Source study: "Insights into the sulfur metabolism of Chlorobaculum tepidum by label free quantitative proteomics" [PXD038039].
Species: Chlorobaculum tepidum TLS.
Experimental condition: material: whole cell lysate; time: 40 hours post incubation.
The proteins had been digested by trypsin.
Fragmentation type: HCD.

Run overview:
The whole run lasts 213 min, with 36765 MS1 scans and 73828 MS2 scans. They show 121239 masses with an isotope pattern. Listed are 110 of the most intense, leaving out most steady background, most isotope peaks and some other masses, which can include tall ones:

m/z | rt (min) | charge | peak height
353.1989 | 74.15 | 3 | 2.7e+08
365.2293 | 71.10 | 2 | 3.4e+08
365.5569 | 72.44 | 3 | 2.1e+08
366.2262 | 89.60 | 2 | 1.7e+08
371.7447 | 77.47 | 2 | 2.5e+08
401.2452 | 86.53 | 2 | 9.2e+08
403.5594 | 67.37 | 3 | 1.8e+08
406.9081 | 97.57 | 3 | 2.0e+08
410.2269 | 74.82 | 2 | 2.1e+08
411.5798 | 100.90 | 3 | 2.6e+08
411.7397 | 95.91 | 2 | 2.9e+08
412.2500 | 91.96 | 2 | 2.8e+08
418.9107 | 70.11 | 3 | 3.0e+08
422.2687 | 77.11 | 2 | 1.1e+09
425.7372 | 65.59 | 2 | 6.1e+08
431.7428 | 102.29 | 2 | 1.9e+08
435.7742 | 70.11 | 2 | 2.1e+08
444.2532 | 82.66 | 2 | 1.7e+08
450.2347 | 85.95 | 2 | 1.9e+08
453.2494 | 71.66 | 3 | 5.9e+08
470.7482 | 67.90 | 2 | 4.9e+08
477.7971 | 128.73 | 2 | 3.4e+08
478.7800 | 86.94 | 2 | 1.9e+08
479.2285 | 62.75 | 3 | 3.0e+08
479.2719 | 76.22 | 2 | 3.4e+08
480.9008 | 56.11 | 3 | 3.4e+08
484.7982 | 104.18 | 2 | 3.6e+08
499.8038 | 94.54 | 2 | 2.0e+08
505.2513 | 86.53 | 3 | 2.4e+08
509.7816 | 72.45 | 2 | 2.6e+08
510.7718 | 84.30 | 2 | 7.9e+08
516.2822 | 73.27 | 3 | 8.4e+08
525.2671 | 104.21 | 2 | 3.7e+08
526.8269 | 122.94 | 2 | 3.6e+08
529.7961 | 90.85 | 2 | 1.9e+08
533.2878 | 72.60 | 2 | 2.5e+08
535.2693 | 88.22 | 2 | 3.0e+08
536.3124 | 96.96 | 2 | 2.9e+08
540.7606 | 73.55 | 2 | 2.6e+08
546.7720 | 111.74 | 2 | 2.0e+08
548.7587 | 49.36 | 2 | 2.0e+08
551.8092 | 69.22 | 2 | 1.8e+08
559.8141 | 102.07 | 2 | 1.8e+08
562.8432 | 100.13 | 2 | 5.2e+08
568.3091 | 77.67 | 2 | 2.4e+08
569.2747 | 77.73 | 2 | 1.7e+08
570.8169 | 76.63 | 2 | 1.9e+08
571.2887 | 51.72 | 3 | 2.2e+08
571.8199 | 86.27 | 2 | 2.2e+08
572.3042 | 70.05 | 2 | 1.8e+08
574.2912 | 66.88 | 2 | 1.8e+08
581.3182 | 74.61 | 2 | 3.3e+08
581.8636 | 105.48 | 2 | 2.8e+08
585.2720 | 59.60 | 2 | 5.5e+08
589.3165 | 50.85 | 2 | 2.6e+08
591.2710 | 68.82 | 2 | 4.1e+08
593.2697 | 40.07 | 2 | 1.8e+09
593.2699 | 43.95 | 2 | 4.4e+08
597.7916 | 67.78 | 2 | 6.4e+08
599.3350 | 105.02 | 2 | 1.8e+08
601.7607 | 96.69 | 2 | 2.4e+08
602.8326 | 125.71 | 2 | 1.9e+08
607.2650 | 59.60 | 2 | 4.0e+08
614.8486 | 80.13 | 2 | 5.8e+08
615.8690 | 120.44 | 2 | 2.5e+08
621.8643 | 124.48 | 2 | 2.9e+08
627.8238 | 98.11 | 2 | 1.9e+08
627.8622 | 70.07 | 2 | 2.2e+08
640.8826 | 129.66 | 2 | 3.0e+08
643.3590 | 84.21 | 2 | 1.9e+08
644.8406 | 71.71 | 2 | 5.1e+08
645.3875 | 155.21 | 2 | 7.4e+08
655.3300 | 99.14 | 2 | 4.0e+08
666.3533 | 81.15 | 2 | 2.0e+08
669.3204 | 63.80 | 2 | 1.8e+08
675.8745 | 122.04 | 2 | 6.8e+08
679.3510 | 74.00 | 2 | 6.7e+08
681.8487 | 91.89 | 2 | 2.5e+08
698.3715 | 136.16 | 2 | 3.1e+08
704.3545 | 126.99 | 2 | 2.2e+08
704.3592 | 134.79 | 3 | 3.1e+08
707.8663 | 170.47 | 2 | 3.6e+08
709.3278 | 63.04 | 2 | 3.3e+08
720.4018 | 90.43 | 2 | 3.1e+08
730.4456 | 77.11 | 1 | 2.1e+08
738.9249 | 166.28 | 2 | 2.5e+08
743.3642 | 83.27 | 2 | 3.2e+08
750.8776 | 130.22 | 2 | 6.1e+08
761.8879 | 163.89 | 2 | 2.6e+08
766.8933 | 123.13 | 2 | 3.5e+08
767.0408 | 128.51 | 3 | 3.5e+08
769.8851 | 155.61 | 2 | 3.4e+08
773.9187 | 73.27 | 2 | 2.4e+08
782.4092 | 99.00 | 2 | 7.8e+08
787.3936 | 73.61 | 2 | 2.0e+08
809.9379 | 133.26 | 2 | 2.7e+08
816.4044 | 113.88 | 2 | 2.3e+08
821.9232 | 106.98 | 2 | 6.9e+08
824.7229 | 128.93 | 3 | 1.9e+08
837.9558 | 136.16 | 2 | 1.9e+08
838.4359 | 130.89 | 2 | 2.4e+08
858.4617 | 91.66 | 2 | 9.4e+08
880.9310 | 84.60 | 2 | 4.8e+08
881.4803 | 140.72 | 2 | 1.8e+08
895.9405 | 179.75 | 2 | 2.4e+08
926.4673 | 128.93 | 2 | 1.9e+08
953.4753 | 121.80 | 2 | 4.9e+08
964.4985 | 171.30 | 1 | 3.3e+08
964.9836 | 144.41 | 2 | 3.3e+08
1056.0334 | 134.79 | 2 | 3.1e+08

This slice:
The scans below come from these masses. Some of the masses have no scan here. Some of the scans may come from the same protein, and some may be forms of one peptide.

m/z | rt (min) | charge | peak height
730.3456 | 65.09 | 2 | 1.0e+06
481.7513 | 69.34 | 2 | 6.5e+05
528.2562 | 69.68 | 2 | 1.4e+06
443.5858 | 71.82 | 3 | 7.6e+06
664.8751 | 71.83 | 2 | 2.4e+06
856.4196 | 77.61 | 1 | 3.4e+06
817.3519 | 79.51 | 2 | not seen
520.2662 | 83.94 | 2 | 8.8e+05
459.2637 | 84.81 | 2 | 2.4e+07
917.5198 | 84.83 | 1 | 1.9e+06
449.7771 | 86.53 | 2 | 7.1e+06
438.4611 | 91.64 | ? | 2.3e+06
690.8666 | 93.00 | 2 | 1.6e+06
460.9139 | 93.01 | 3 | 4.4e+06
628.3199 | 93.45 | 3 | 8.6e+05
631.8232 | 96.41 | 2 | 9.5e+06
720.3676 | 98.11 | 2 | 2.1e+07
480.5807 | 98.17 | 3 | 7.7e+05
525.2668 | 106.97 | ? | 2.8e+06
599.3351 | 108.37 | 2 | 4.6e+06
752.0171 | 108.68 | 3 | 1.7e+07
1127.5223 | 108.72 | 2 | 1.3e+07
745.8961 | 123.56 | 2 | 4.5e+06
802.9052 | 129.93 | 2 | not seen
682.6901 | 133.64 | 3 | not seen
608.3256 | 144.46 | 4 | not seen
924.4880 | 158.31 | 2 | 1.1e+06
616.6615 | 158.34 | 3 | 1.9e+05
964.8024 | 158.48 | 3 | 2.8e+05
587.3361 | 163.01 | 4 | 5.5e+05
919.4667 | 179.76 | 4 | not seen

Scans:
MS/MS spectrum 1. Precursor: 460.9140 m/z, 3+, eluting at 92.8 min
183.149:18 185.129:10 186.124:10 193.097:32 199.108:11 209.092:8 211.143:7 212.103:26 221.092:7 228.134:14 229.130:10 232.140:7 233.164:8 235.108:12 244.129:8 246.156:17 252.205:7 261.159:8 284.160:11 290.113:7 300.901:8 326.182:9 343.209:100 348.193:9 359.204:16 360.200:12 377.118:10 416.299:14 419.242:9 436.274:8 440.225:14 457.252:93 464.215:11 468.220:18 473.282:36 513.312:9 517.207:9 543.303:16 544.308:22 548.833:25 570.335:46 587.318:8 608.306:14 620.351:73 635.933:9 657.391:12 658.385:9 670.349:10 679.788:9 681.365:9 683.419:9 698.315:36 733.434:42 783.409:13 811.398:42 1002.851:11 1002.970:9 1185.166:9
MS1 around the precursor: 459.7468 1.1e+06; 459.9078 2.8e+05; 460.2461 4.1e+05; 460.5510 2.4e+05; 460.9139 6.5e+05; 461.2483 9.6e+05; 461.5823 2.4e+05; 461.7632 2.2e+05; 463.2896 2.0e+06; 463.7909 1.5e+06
Assignment: GYDKYALLNPAR (99%)
From: Alcohol dehydrogenase, iron-containing (CT1152, Q8KDA2)
Explained peaks: 185.129 int AL, 193.097 a2, 212.103 int NP, 221.092 b2, 228.134 int LN, 229.130 y4^2, 235.108 int YA, 244.129 int DK, 246.156 y2, 326.182 y3-17, 343.209 y3, 348.193 int YAL, 440.225 y4-17, 457.252 y4, 464.215 b4, 570.335 y5, 683.419 y6, 698.315 b6, 783.409 a7, 811.398 b7
Probable second peptide in the scan: STLFLNAR [z=2] - 360.200 y3, 473.282 y4, 620.351 y5, 733.434 y6

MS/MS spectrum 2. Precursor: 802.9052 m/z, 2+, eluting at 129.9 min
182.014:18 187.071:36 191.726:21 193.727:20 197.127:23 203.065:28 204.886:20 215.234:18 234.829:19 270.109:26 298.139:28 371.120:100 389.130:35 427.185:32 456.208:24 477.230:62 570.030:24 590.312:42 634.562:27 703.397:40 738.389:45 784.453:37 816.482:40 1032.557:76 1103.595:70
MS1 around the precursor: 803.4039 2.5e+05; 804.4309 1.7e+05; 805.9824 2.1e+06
Assignment: ADDSIASELLLNSEK (99%)
From: Isochorismate synthase MenF (menF, Q8KBE9)
Explained peaks: 187.071 b2, 203.065 int DS, 371.120 b4-18, 389.130 b4, 477.230 y4, 590.312 y5, 703.397 y6, 816.482 y7, 1032.557 y9, 1103.595 y10

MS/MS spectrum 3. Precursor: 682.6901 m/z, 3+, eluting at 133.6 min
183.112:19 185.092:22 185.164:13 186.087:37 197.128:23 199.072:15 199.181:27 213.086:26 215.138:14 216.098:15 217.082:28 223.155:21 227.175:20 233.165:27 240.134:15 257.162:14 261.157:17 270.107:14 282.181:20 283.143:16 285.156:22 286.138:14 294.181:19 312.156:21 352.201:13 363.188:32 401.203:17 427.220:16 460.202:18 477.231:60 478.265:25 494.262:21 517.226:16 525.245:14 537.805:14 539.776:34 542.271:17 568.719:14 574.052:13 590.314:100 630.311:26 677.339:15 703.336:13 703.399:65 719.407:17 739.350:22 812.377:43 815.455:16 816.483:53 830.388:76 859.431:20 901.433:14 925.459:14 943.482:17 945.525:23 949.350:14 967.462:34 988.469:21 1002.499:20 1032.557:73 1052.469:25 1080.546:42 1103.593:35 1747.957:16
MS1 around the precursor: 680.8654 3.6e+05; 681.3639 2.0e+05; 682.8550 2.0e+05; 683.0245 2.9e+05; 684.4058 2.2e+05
Against scan 2, the neutral mass is about 441.25 Da heavier. The peaks in common include that scan's y4, y5, y6, y7, y9 and y10. Moved by the same mass: that scan's b4 to 830.388 (b8 here).
Assignment: EALKADDSIASELLLNSEK (99%)
From: Isochorismate synthase MenF (menF, Q8KBE9)
Explained peaks: 352.201 y6^2, 363.188 y3, 401.203 int IASE, 460.202 y4-17, 477.231 y4, 542.271 b11-18^2, 590.314 y5, 703.399 y6, 812.377 b8-18, 816.483 y7, 830.388 b8, 925.459 b9-18, 943.482 b9, 945.525 y8, 1032.557 y9, 1103.593 y10

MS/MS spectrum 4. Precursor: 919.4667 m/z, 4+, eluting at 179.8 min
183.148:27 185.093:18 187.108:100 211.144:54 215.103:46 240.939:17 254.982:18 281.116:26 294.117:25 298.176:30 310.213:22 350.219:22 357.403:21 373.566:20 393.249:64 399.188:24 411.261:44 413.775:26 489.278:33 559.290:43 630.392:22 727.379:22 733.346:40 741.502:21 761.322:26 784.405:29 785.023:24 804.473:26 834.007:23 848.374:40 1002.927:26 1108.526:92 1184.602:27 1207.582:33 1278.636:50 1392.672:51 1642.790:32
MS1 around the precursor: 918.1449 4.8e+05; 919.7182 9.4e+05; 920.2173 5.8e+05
Assignment: DVSDPVPLVTVPSLLGSGAEVSYNAVFIDEDEGRK (90%)
From: Alcohol dehydrogenase, iron-containing (CT1152, Q8KDA2)
Explained peaks: 183.148 int PL-28, 185.093 int PS, 187.108 a2, 211.144 int PL, 215.103 b2, 298.176 int TVP, 310.213 int VPL, 399.188 int VSDP, 411.261 int PLVT, 489.278 y4, 733.346 y6, 848.374 y7, 1108.526 y9, 1278.636 y11, 1392.672 y12

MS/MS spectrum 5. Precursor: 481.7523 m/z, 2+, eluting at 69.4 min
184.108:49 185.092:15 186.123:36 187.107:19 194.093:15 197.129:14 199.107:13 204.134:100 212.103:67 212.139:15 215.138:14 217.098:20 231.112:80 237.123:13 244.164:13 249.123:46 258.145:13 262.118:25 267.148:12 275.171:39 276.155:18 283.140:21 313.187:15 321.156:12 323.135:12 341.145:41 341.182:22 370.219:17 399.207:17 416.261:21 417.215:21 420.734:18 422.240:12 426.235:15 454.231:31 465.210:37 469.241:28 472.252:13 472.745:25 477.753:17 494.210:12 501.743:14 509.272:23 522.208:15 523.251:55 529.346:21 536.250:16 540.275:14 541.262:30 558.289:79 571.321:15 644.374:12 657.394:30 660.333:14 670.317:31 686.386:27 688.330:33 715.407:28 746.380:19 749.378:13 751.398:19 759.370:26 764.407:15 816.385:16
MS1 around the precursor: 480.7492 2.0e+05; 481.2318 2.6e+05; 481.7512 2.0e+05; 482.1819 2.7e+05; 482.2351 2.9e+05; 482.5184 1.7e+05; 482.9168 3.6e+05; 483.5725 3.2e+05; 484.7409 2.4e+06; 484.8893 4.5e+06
Assignment: QT[-18.0106]ELSFAGK (90%)
From: Isochorismate synthase MenF (menF, Q8KBE9)
Explained peaks: 184.108 a2, 186.123 y2-18, 187.107 y2-17, 194.093 b2-18, 204.134 y2, 212.103 b2, 258.145 y3-17, 275.171 y3, 323.135 b3-18, 341.145 b3, 422.240 y4, 426.235 a4, 454.231 b4, 472.745 p-18^2, 509.272 y5, 523.251 b5-18, 541.262 b5, 660.333 a6, 670.317 b6-18, 688.330 b6, 751.398 y7, 759.370 b7, 816.385 b8

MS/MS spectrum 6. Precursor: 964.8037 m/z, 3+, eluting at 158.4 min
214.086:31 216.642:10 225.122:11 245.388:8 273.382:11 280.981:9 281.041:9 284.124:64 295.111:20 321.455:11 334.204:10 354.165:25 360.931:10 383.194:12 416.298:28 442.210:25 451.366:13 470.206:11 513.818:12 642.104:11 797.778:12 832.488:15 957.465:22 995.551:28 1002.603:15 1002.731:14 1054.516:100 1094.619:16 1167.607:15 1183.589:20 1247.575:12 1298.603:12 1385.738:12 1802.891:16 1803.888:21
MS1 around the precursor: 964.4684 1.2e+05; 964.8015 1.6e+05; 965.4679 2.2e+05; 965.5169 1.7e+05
Assignment: FM[+15.9949]NWDGPLLTDSGGYQVYSLTDLRK (90%)
From: Queuine tRNA-ribosyltransferase (tgt, Q8KCL8)
Explained peaks: 295.111 b2, 383.194 int DGPL, 416.298 y3, 832.488 y7, 995.551 y8, 1094.619 y9, 1385.738 y11, 1802.891 y16, 1803.888 y16 isotope

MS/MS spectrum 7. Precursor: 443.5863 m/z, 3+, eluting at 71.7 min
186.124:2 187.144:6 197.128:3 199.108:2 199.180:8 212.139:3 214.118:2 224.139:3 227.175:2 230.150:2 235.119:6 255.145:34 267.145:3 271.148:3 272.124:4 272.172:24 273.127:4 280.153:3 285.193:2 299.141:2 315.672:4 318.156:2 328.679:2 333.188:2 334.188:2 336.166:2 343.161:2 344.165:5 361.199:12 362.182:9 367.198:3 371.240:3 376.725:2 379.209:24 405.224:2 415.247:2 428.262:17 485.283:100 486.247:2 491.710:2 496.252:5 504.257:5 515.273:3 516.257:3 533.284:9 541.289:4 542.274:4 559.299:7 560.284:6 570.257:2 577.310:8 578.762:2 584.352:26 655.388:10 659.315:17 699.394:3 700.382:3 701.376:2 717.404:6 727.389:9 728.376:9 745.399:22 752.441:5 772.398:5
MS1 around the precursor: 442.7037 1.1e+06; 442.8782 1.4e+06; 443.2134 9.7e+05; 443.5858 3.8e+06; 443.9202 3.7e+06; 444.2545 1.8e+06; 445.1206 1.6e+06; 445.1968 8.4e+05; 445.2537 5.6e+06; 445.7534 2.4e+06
Assignment: QLHPTPAVGGVPR (99%)
From: Isochorismate synthase MenF (menF, Q8KBE9)
Explained peaks: 186.124 y3^2, 197.128 int VP, 199.108 int PT, 214.118 int VGG, 224.139 b2-18, 235.119 int HP, 255.145 y2-17, 272.172 y2, 280.153 b5-18^2, 318.156 int HPT-18, 328.679 b6-18^2, 336.166 int HPT, 361.199 b3-18, 362.182 b3-17, 367.198 int PTPA, 371.240 y3, 376.725 y8^2, 379.209 b3, 428.262 y4, 485.283 y5, 559.299 b5-18, 560.284 b5-17, 577.310 b5, 584.352 y6, 655.388 y7, 717.404 a7, 727.389 b7-18, 728.376 b7-17, 745.399 b7, 752.441 y8

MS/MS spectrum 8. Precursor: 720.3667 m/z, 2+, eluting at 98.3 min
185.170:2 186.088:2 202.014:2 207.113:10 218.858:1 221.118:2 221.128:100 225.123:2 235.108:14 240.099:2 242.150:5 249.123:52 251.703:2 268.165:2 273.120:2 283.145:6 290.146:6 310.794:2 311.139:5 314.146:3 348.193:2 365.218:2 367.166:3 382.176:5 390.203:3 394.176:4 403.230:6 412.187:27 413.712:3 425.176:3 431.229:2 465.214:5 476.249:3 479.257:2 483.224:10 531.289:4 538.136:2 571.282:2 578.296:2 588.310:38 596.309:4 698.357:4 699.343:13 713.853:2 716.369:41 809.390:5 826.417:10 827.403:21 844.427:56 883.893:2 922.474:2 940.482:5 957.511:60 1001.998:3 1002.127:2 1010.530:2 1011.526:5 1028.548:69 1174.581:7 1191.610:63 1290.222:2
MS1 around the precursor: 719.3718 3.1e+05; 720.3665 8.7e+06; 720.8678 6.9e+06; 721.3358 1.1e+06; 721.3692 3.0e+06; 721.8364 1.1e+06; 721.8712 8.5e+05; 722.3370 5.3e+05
Assignment: TFYALQQGQLDR (99%)
From: Alcohol dehydrogenase, iron-containing (CT1152, Q8KDA2)
Explained peaks: 186.088 int QG, 207.113 int YA-28, 221.128 a2, 235.108 int YA, 242.150 int LQ, 249.123 b2, 273.120 y2-17, 283.145 int FY-28, 290.146 y2, 311.139 int FY, 314.146 int QQG, 348.193 int YAL, 382.176 int FYA, 394.176 b3-18, 403.230 y3, 412.187 b3, 413.712 y7-18^2, 465.214 b4-18, 476.249 int YALQ, 479.257 y8^2, 483.224 b4, 531.289 y4, 571.282 y5-17, 578.296 b5-18, 588.310 y5, 596.309 b5, 698.357 y6-18, 699.343 y6-17, 716.369 y6, 826.417 y7-18, 827.403 y7-17, 844.427 y7, 940.482 y8-17, 957.511 y8, 1010.530 y9-18, 1011.526 y9-17, 1028.548 y9, 1174.581 y10-17, 1191.610 y10

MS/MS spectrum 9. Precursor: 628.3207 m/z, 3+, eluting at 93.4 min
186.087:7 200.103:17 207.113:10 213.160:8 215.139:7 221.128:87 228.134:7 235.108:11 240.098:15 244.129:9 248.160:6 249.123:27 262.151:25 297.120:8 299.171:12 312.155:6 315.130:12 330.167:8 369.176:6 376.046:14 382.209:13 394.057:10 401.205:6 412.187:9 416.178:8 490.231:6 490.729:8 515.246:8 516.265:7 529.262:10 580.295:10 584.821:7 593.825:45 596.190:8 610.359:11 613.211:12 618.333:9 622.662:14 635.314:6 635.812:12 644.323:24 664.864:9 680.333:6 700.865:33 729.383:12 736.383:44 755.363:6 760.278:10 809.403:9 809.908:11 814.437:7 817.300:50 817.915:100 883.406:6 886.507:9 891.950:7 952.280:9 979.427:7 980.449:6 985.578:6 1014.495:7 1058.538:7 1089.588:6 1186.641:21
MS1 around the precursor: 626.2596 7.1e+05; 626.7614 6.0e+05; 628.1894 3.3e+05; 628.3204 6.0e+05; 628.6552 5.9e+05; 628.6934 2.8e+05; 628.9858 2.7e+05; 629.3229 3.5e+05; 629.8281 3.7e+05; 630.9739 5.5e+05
Relative to scan 8, this peptide measures about 443.22 Da heavier. Recurring here: that scan's b2 and b3. Shifted by that mass, divided by the ion's charge: that scan's y8^2 to 700.865 (y12^2 here).
Assignment: TFYALQQGQLDRAESR (99%)
From: Alcohol dehydrogenase, iron-containing (CT1152, Q8KDA2)
Explained peaks: 186.087 int QG, 207.113 int YA-28, 221.128 a2, 235.108 int YA, 249.123 b2, 262.151 y2, 299.171 int GQL, 412.187 b3, 516.265 y9^2, 580.295 y10^2, 618.333 y5, 635.314 y11-18^2, 635.812 y11-17^2, 644.323 y11^2, 700.865 y12^2, 736.383 y13^2, 809.403 y14-17^2, 809.908 y14-17^2 isotope, 817.915 y14^2, 1014.495 y9-17

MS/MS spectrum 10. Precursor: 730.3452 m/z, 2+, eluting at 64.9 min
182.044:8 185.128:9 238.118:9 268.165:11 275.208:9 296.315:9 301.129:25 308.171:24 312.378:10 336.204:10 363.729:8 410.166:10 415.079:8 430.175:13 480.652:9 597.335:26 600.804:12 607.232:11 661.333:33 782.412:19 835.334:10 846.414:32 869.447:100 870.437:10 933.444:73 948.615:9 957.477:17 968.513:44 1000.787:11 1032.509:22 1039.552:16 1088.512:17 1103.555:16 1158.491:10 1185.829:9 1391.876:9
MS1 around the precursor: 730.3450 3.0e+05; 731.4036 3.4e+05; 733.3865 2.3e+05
Assignment: DGSPAVSGQPM[+15.9949]LER (90%)
From: Isochorismate synthase MenF (menF, Q8KBE9)
Explained peaks: 268.165 int PAV, 410.166 b5-18, 430.175 int GQPM[+15.9949], 597.335 y5-64, 600.804 y11^2, 661.333 y5, 782.412 y7-64, 846.414 y7, 869.447 y8-64, 933.444 y8, 968.513 y9-64, 1032.509 y9, 1039.552 y10-64, 1103.555 y10

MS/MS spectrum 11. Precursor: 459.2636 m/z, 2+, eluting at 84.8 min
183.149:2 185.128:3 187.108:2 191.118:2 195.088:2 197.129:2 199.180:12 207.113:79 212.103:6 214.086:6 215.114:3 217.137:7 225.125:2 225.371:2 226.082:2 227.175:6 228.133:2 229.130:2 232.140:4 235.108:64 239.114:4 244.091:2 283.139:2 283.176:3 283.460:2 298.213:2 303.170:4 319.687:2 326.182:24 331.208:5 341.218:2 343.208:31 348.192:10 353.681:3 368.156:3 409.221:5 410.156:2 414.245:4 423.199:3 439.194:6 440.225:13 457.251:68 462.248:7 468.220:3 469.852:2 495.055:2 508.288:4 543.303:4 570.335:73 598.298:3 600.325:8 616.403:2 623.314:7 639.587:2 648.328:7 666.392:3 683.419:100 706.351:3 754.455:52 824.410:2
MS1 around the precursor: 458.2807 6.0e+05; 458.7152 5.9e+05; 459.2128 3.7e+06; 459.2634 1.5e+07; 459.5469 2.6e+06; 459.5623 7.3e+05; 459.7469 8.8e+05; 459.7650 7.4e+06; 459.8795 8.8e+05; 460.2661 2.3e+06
Compared with scan 1, this peptide measures about 463.21 Da lighter. Recurring here: scan 1's y3, y4, y4^2, y5 and y6. Shifted by that mass: scan 1's b6 to 235.108 (b2 here), b7 to 348.192 (b3 here).
Assignment: YALLNPAR (99%)
From: Alcohol dehydrogenase, iron-containing (CT1152, Q8KDA2)
Explained peaks: 185.128 int AL, 199.180 int LL-28, 207.113 a2, 212.103 int NP, 227.175 int LL, 228.133 int LN, 229.130 y4^2, 235.108 b2, 283.139 int NPA, 298.213 int ALL, 326.182 y3-17, 341.218 int LLN, 343.208 y3, 348.192 b3, 440.225 y4-17, 457.251 y4, 570.335 y5, 666.392 y6-17, 683.419 y6, 754.455 y7

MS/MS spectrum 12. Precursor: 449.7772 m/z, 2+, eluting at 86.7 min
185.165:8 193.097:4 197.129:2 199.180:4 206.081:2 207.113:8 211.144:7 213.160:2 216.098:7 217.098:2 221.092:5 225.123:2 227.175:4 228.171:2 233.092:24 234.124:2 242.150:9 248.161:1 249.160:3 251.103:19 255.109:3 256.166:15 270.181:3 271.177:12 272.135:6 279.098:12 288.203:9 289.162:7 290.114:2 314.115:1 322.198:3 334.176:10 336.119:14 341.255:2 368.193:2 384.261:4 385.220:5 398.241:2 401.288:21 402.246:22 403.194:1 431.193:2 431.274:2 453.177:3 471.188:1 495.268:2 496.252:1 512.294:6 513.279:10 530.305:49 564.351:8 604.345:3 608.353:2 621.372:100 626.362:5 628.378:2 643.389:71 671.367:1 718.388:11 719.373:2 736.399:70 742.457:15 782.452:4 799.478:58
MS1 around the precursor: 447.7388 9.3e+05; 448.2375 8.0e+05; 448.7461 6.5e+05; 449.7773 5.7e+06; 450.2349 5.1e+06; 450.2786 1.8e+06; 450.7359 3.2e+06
Assignment: VGVLQLNR (99%)
From: Isochorismate synthase MenF (menF, Q8KBE9)
Explained peaks: 228.171 a3, 256.166 b3, 270.181 int GVL, 272.135 y2-17, 289.162 y2, 322.198 y5^2, 385.220 y3-17, 398.241 int GVLQ, 402.246 y3, 512.294 y4-18, 513.279 y4-17, 530.305 y4, 626.362 y5-17, 643.389 y5, 742.457 y6, 782.452 y7-17, 799.478 y7
Probable second peptide in the scan: YDGYLLR [z=2] - 279.098 b2, 288.203 y2, 336.119 b3, 401.288 y3, 564.351 y4, 621.372 y5, 736.399 y6

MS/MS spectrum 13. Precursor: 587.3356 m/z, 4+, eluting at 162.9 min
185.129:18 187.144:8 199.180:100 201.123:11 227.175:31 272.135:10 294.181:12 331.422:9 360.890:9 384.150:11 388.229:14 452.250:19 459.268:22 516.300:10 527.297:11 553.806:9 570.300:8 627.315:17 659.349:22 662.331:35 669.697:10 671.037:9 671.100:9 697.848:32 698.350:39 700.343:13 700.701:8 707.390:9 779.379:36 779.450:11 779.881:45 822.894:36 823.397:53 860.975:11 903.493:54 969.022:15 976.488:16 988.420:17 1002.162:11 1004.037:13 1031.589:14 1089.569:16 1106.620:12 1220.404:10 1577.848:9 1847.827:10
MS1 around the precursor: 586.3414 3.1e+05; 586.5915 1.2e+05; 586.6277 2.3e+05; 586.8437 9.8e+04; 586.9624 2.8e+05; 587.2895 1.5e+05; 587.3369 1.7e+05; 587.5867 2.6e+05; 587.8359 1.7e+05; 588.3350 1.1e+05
Assignment: IILANTYHLYLKPGNDILFK (90%)
From: Queuine tRNA-ribosyltransferase (tgt, Q8KCL8)
Explained peaks: 199.180 a2, 227.175 b2, 294.181 y2, 384.150 int PGND, 452.250 y8^2, 516.300 y9^2, 527.297 int HLYL, 669.697 y17^3, 707.390 y18^3, 779.450 y13^2, 860.975 y14^2, 903.493 y8, 1004.037 y17^2, 1031.589 y9

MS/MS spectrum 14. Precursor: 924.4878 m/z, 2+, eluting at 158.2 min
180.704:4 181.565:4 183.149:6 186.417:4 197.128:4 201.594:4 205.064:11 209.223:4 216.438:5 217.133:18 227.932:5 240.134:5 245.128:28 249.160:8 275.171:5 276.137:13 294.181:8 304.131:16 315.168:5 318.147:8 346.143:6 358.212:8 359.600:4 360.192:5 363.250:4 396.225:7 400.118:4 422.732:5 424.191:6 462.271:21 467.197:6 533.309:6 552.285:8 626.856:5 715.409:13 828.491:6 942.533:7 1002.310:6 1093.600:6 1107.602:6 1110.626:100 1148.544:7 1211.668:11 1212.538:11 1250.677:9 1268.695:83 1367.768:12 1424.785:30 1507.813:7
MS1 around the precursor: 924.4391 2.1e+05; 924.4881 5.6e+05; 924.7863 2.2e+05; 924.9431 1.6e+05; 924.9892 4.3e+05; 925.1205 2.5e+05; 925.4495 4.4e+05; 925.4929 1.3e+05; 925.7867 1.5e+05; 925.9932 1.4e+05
Assignment: YLM[+15.9949]GVGTPANILNAIER (99%)
From: Queuine tRNA-ribosyltransferase (tgt, Q8KCL8)
Explained peaks: 205.064 int M[+15.9949]G, 249.160 a2, 304.131 int M[+15.9949]GV, 315.168 int GVGT, 318.147 int LM[+15.9949]G, 360.192 b3-64, 396.225 int PANI, 424.191 b3, 715.409 y6, 828.491 y7, 942.533 y8, 1093.600 y10-17, 1110.626 y10, 1211.668 y11, 1250.677 y12-18, 1268.695 y12, 1367.768 y13, 1424.785 y14, 1507.813 y15-64

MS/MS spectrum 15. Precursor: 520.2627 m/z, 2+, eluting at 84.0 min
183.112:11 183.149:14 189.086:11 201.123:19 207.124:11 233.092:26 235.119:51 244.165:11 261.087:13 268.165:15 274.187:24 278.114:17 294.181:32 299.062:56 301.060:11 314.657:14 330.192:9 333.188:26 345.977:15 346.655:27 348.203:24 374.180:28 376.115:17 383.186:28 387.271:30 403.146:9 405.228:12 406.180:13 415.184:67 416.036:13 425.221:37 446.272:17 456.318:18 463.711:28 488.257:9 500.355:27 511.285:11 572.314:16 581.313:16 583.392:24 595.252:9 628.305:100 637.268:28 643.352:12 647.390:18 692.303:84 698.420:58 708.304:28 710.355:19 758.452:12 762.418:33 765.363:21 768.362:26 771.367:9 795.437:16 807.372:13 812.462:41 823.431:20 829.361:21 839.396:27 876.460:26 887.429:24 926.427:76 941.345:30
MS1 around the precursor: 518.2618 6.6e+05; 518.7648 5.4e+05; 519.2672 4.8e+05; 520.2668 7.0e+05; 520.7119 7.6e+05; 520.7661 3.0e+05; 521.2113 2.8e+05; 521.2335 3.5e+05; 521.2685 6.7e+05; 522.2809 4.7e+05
Assignment: ISEEGVMFK (90%)
From: Queuine tRNA-ribosyltransferase (tgt, Q8KCL8)
Explained peaks: 183.112 b2-18, 201.123 b2, 294.181 y2, 425.221 y3, 581.313 y5, 710.355 y6, 839.396 y7, 926.427 y8

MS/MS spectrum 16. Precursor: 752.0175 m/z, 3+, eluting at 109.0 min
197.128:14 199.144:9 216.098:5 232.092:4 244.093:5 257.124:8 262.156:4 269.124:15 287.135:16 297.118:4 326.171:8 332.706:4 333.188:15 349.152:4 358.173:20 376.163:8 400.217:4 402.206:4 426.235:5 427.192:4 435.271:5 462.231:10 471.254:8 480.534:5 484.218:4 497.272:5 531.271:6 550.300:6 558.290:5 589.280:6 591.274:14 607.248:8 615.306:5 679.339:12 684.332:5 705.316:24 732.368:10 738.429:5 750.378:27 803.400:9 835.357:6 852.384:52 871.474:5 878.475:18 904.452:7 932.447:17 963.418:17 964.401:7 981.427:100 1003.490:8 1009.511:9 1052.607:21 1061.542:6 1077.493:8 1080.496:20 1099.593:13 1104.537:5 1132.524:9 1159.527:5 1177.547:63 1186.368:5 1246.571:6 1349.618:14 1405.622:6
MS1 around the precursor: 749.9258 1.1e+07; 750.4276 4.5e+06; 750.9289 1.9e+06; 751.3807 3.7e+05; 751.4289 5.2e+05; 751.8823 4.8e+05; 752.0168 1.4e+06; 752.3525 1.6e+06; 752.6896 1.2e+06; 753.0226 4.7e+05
Assignment: ASQALSGSFGGNPVEFNEESAR (99%)
From: Alcohol dehydrogenase, iron-containing (CT1152, Q8KDA2)
Explained peaks: 197.128 int PV, 216.098 int SQ, 232.092 int SGS, 244.093 int NE, 269.124 b3-18, 287.135 b3, 326.171 int PVE, 333.188 y3, 349.152 int GSFG, 358.173 b4, 376.163 int FGGN, 400.217 int SQAL, 462.231 y4, 471.254 b5, 558.290 b6, 589.280 y10^2, 591.274 y5, 615.306 b7, 684.332 b8-18, 705.316 y6, 835.357 y7-17, 852.384 y7, 963.418 y8-18, 964.401 y8-17, 981.427 y8, 1077.493 b12, 1080.496 y9, 1159.527 y10-18, 1177.547 y10, 1405.622 y13

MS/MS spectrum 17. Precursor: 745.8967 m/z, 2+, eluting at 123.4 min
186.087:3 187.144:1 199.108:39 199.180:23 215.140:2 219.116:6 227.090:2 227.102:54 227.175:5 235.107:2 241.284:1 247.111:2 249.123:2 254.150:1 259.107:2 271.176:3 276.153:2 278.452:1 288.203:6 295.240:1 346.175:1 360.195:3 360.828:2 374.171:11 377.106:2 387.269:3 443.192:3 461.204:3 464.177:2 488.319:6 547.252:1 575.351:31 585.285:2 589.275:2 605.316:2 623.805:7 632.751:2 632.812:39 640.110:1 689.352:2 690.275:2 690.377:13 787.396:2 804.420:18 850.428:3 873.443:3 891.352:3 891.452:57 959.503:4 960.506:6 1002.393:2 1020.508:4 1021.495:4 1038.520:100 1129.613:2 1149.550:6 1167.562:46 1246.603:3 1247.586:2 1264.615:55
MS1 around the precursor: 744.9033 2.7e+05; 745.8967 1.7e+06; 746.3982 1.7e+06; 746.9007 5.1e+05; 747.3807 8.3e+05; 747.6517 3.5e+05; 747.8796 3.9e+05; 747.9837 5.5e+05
Assignment: LLPEFSNDSTVLR (99%)
From: Isochorismate synthase MenF (menF, Q8KBE9)
Explained peaks: 199.108 int PE-28, 199.180 a2, 227.102 int PE, 227.175 b2, 235.107 int FS, 271.176 y2-17, 288.203 y2, 374.171 int PEF, 387.269 y3, 461.204 int PEFS, 464.177 int FSND, 488.319 y4, 575.351 y5, 623.805 y11-18^2, 632.812 y11^2, 689.352 y12^2, 690.275 int PEFSND, 690.377 y6, 787.396 y7-17, 804.420 y7, 873.443 y8-18, 891.452 y8, 1020.508 y9-18, 1021.495 y9-17, 1038.520 y9, 1149.550 y10-18, 1167.562 y10, 1246.603 y11-18, 1247.586 y11-17, 1264.615 y11

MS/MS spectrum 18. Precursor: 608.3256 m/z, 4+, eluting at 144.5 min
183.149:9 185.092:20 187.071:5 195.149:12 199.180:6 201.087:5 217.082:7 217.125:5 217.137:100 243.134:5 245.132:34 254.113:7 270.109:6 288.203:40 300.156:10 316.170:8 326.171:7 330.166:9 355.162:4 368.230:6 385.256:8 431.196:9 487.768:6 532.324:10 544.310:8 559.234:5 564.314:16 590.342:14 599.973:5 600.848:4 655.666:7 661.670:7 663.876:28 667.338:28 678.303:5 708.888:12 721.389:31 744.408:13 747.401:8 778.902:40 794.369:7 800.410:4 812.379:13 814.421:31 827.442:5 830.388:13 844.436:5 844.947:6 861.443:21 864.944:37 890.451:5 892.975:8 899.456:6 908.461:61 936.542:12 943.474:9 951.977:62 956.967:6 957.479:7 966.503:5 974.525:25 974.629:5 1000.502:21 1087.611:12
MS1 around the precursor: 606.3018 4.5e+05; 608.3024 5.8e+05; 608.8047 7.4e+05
Compared with scan 3, this peptide measures about 384.22 Da heavier. The peaks in common include that scan's b8 and b9. Shifted by that mass, divided by the ion's charge: scan 3's y3 to 747.401 (y6 here), y4 to 861.443 (y7 here), y5 to 974.525 (y8 here), y6 to 1087.611 (y9 here), y6^2 to 544.310 (y9^2 here).
Assignment: EALKADDSIASELLLNSEKDIR (90%)
From: Isochorismate synthase MenF (menF, Q8KBE9)
Explained peaks: 201.087 b2, 288.203 y2, 330.166 int SEL, 487.768 y8^2, 544.310 y9^2, 600.848 y10^2, 708.888 y12^2, 744.408 y13^2, 747.401 y6, 812.379 b8-18, 830.388 b8, 861.443 y7, 892.975 y16-18^2, 943.474 b9, 974.525 y8, 1087.611 y9
Probable second peptide in the scan: MLADPSSTADDFSRPGHIFPLR [z=4] - 245.132 b2, 316.170 b3, 385.256 y3, 431.196 b4, 532.324 y4, 936.542 y8

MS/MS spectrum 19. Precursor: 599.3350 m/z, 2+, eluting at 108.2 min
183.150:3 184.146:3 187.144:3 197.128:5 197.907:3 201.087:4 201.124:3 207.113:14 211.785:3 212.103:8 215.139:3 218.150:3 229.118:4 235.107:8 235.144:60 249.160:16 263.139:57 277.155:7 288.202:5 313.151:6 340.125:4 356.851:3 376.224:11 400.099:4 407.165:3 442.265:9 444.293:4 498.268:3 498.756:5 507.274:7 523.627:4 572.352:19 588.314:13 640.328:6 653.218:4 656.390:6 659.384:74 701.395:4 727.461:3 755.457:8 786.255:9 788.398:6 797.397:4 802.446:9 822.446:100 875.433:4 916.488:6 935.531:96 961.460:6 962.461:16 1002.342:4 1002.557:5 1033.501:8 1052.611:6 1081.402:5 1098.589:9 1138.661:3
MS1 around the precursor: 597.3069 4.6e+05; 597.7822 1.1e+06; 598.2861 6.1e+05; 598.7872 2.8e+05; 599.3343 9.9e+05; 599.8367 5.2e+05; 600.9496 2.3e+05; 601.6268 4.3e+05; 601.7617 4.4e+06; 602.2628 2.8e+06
Assignment: VYLYSGAGLVR (99%)
From: Isochorismate synthase MenF (menF, Q8KBE9)
Explained peaks: 235.144 a2, 249.160 int YL-28, 263.139 b2, 277.155 int YL, 376.224 b3, 444.293 y4, 572.352 y6, 659.384 y7, 822.446 y8, 935.531 y9, 1098.589 y10

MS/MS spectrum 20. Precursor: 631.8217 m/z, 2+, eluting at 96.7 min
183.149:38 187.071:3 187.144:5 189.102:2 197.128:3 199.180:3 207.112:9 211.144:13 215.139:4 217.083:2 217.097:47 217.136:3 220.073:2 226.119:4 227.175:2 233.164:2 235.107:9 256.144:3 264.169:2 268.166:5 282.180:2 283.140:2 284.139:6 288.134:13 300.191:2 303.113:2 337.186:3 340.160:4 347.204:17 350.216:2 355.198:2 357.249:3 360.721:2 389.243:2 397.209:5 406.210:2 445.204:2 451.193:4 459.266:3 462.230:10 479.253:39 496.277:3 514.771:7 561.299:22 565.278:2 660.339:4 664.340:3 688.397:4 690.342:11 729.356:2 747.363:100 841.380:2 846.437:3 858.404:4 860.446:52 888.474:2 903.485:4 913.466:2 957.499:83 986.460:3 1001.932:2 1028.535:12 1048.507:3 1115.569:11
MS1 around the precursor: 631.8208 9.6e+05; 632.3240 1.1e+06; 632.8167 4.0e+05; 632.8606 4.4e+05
Assignment: FSAPLGEVDATR (99%)
From: Isochorismate synthase MenF (menF, Q8KBE9)
Explained peaks: 183.149 int PL-28, 187.071 int GE, 207.112 a2, 211.144 int PL, 217.097 b2-18, 235.107 b2, 268.166 int PLG, 282.180 int APL, 288.134 b3-18, 347.204 y3, 397.209 int PLGE, 445.204 y4-17, 462.230 y4, 479.253 y9^2, 496.277 int PLGEV, 514.771 y10^2, 561.299 y5, 690.342 y6, 729.356 y7-18, 747.363 y7, 860.446 y8, 957.499 y9, 1028.535 y10, 1115.569 y11

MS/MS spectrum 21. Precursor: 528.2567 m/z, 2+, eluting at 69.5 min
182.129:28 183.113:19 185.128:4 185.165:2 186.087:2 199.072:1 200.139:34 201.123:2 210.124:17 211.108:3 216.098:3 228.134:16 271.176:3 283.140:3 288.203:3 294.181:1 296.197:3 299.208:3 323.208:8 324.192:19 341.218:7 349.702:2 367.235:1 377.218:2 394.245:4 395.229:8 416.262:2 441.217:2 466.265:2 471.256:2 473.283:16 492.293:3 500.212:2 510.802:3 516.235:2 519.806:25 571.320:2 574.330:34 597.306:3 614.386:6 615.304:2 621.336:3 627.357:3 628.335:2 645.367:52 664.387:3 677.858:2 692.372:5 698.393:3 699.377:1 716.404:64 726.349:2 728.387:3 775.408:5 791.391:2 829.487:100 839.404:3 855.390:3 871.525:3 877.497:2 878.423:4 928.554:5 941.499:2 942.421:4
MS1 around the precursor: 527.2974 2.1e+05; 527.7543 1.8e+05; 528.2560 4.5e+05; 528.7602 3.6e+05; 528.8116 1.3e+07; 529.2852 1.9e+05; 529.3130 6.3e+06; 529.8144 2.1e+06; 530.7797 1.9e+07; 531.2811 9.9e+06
Against scan 15, this peptide measures about 15.99 Da heavier. Recurring here: scan 15's b2 and y2. Moved by the same mass: scan 15's y3 to 441.217, y5 to 597.306, y6 to 726.349, y7 to 855.390, y8 to 942.421.
Assignment: ISEEGVM[+15.9949]FK (90%)
From: Queuine tRNA-ribosyltransferase (tgt, Q8KCL8)
Explained peaks: 183.113 b2-18, 201.123 b2, 294.181 y2, 377.218 y3-64, 441.217 y3, 516.235 b5, 597.306 y5, 615.304 b6, 726.349 y6, 791.391 y7-64, 855.390 y7, 878.423 y8-64, 942.421 y8
Probable second peptide in the scan: QVLAATGQIR [z=2] - 228.134 b2, 288.203 y2, 341.218 b3, 416.262 y3, 473.283 y4, 574.330 y5, 645.367 y6, 716.404 y7, 829.487 y8, 928.554 y9

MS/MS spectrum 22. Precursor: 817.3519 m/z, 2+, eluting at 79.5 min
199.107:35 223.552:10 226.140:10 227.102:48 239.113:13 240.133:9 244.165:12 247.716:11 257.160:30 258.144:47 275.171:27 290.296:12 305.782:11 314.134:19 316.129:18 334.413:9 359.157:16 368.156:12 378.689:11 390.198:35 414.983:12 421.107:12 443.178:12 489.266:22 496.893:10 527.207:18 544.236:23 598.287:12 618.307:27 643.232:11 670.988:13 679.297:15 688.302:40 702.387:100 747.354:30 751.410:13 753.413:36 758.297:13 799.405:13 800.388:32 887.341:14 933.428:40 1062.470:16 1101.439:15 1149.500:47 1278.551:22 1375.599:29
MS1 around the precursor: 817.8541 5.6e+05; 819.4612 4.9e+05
Assignment: GSNPESEWEEVDQK (99%)
From: Isochorismate synthase MenF (menF, Q8KBE9)
Explained peaks: 257.160 y2-18, 258.144 y2-17, 275.171 y2, 314.134 int PES, 390.198 y3, 443.178 int PESE, 489.266 y4, 544.236 int WEEV, 618.307 y5, 679.297 y11-18^2, 688.302 y11^2, 747.354 y6, 758.297 int PESEWE, 887.341 b8, 933.428 y7, 1062.470 y8, 1149.500 y9, 1278.551 y10, 1375.599 y11

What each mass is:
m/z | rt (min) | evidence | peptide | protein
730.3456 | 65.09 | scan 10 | DGSPAVSGQPM[+15.9949]LER | menF
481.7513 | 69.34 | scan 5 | QT[-18.0106]ELSFAGK | menF
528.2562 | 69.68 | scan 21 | ISEEGVM[+15.9949]FK | tgt
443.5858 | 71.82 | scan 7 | QLHPTPAVGGVPR | menF
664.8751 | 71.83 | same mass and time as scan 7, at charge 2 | QLHPTPAVGGVPR | menF
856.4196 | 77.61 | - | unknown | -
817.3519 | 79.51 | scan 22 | GSNPESEWEEVDQK | menF
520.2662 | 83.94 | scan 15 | ISEEGVMFK | tgt
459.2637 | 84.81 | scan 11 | YALLNPAR | Alcohol dehydrogenase, iron-containing (Q8KDA2)
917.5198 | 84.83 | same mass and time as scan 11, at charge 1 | YALLNPAR | Alcohol dehydrogenase, iron-containing (Q8KDA2)
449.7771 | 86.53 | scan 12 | VGVLQLNR | menF
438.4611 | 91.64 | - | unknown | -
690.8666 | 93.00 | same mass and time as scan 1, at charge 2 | GYDKYALLNPAR | Alcohol dehydrogenase, iron-containing (Q8KDA2)
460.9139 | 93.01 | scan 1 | GYDKYALLNPAR | Alcohol dehydrogenase, iron-containing (Q8KDA2)
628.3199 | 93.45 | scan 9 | TFYALQQGQLDRAESR | Alcohol dehydrogenase, iron-containing (Q8KDA2)
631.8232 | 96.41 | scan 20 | FSAPLGEVDATR | menF
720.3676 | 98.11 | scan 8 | TFYALQQGQLDR | Alcohol dehydrogenase, iron-containing (Q8KDA2)
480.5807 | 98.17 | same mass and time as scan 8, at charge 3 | TFYALQQGQLDR | Alcohol dehydrogenase, iron-containing (Q8KDA2)
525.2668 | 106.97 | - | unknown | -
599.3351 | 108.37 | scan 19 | VYLYSGAGLVR | menF
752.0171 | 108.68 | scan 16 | ASQALSGSFGGNPVEFNEESAR | Alcohol dehydrogenase, iron-containing (Q8KDA2)
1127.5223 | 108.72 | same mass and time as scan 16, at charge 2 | ASQALSGSFGGNPVEFNEESAR | Alcohol dehydrogenase, iron-containing (Q8KDA2)
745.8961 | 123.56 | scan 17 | LLPEFSNDSTVLR | menF
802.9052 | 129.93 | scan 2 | ADDSIASELLLNSEK | menF
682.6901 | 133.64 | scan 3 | EALKADDSIASELLLNSEK | menF
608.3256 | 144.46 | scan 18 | EALKADDSIASELLLNSEKDIR | menF
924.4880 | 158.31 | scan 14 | YLM[+15.9949]GVGTPANILNAIER | tgt
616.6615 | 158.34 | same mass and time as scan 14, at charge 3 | YLM[+15.9949]GVGTPANILNAIER | tgt
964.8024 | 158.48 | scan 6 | FM[+15.9949]NWDGPLLTDSGGYQVYSLTDLRK | tgt
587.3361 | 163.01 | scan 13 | IILANTYHLYLKPGNDILFK | tgt
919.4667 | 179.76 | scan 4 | DVSDPVPLVTVPSLLGSGAEVSYNAVFIDEDEGRK | Alcohol dehydrogenase, iron-containing (Q8KDA2)

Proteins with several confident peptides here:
- Scans 1, 4, 8, 9, 11 and 16: 6 peptides of Alcohol dehydrogenase, iron-containing (CT1152, Q8KDA2). These scans cover residues 124-158, 221-236, 292-303 and 349-370 of its 377 residues.
- Scans 2, 3, 5, 7, 10, 12, 17, 18, 19, 20 and 22: 11 peptides of Isochorismate synthase MenF (menF, Q8KBE9). These scans cover residues 49-74, 249-257, 315-336, 362-369, 381-406 and 452-476 of its 488 residues.
- Scans 6, 13, 14, 15 and 21: 4 peptides of Queuine tRNA-ribosyltransferase (tgt, Q8KCL8). These scans cover residues 55-74, 81-114 and 248-264 of its 377 residues.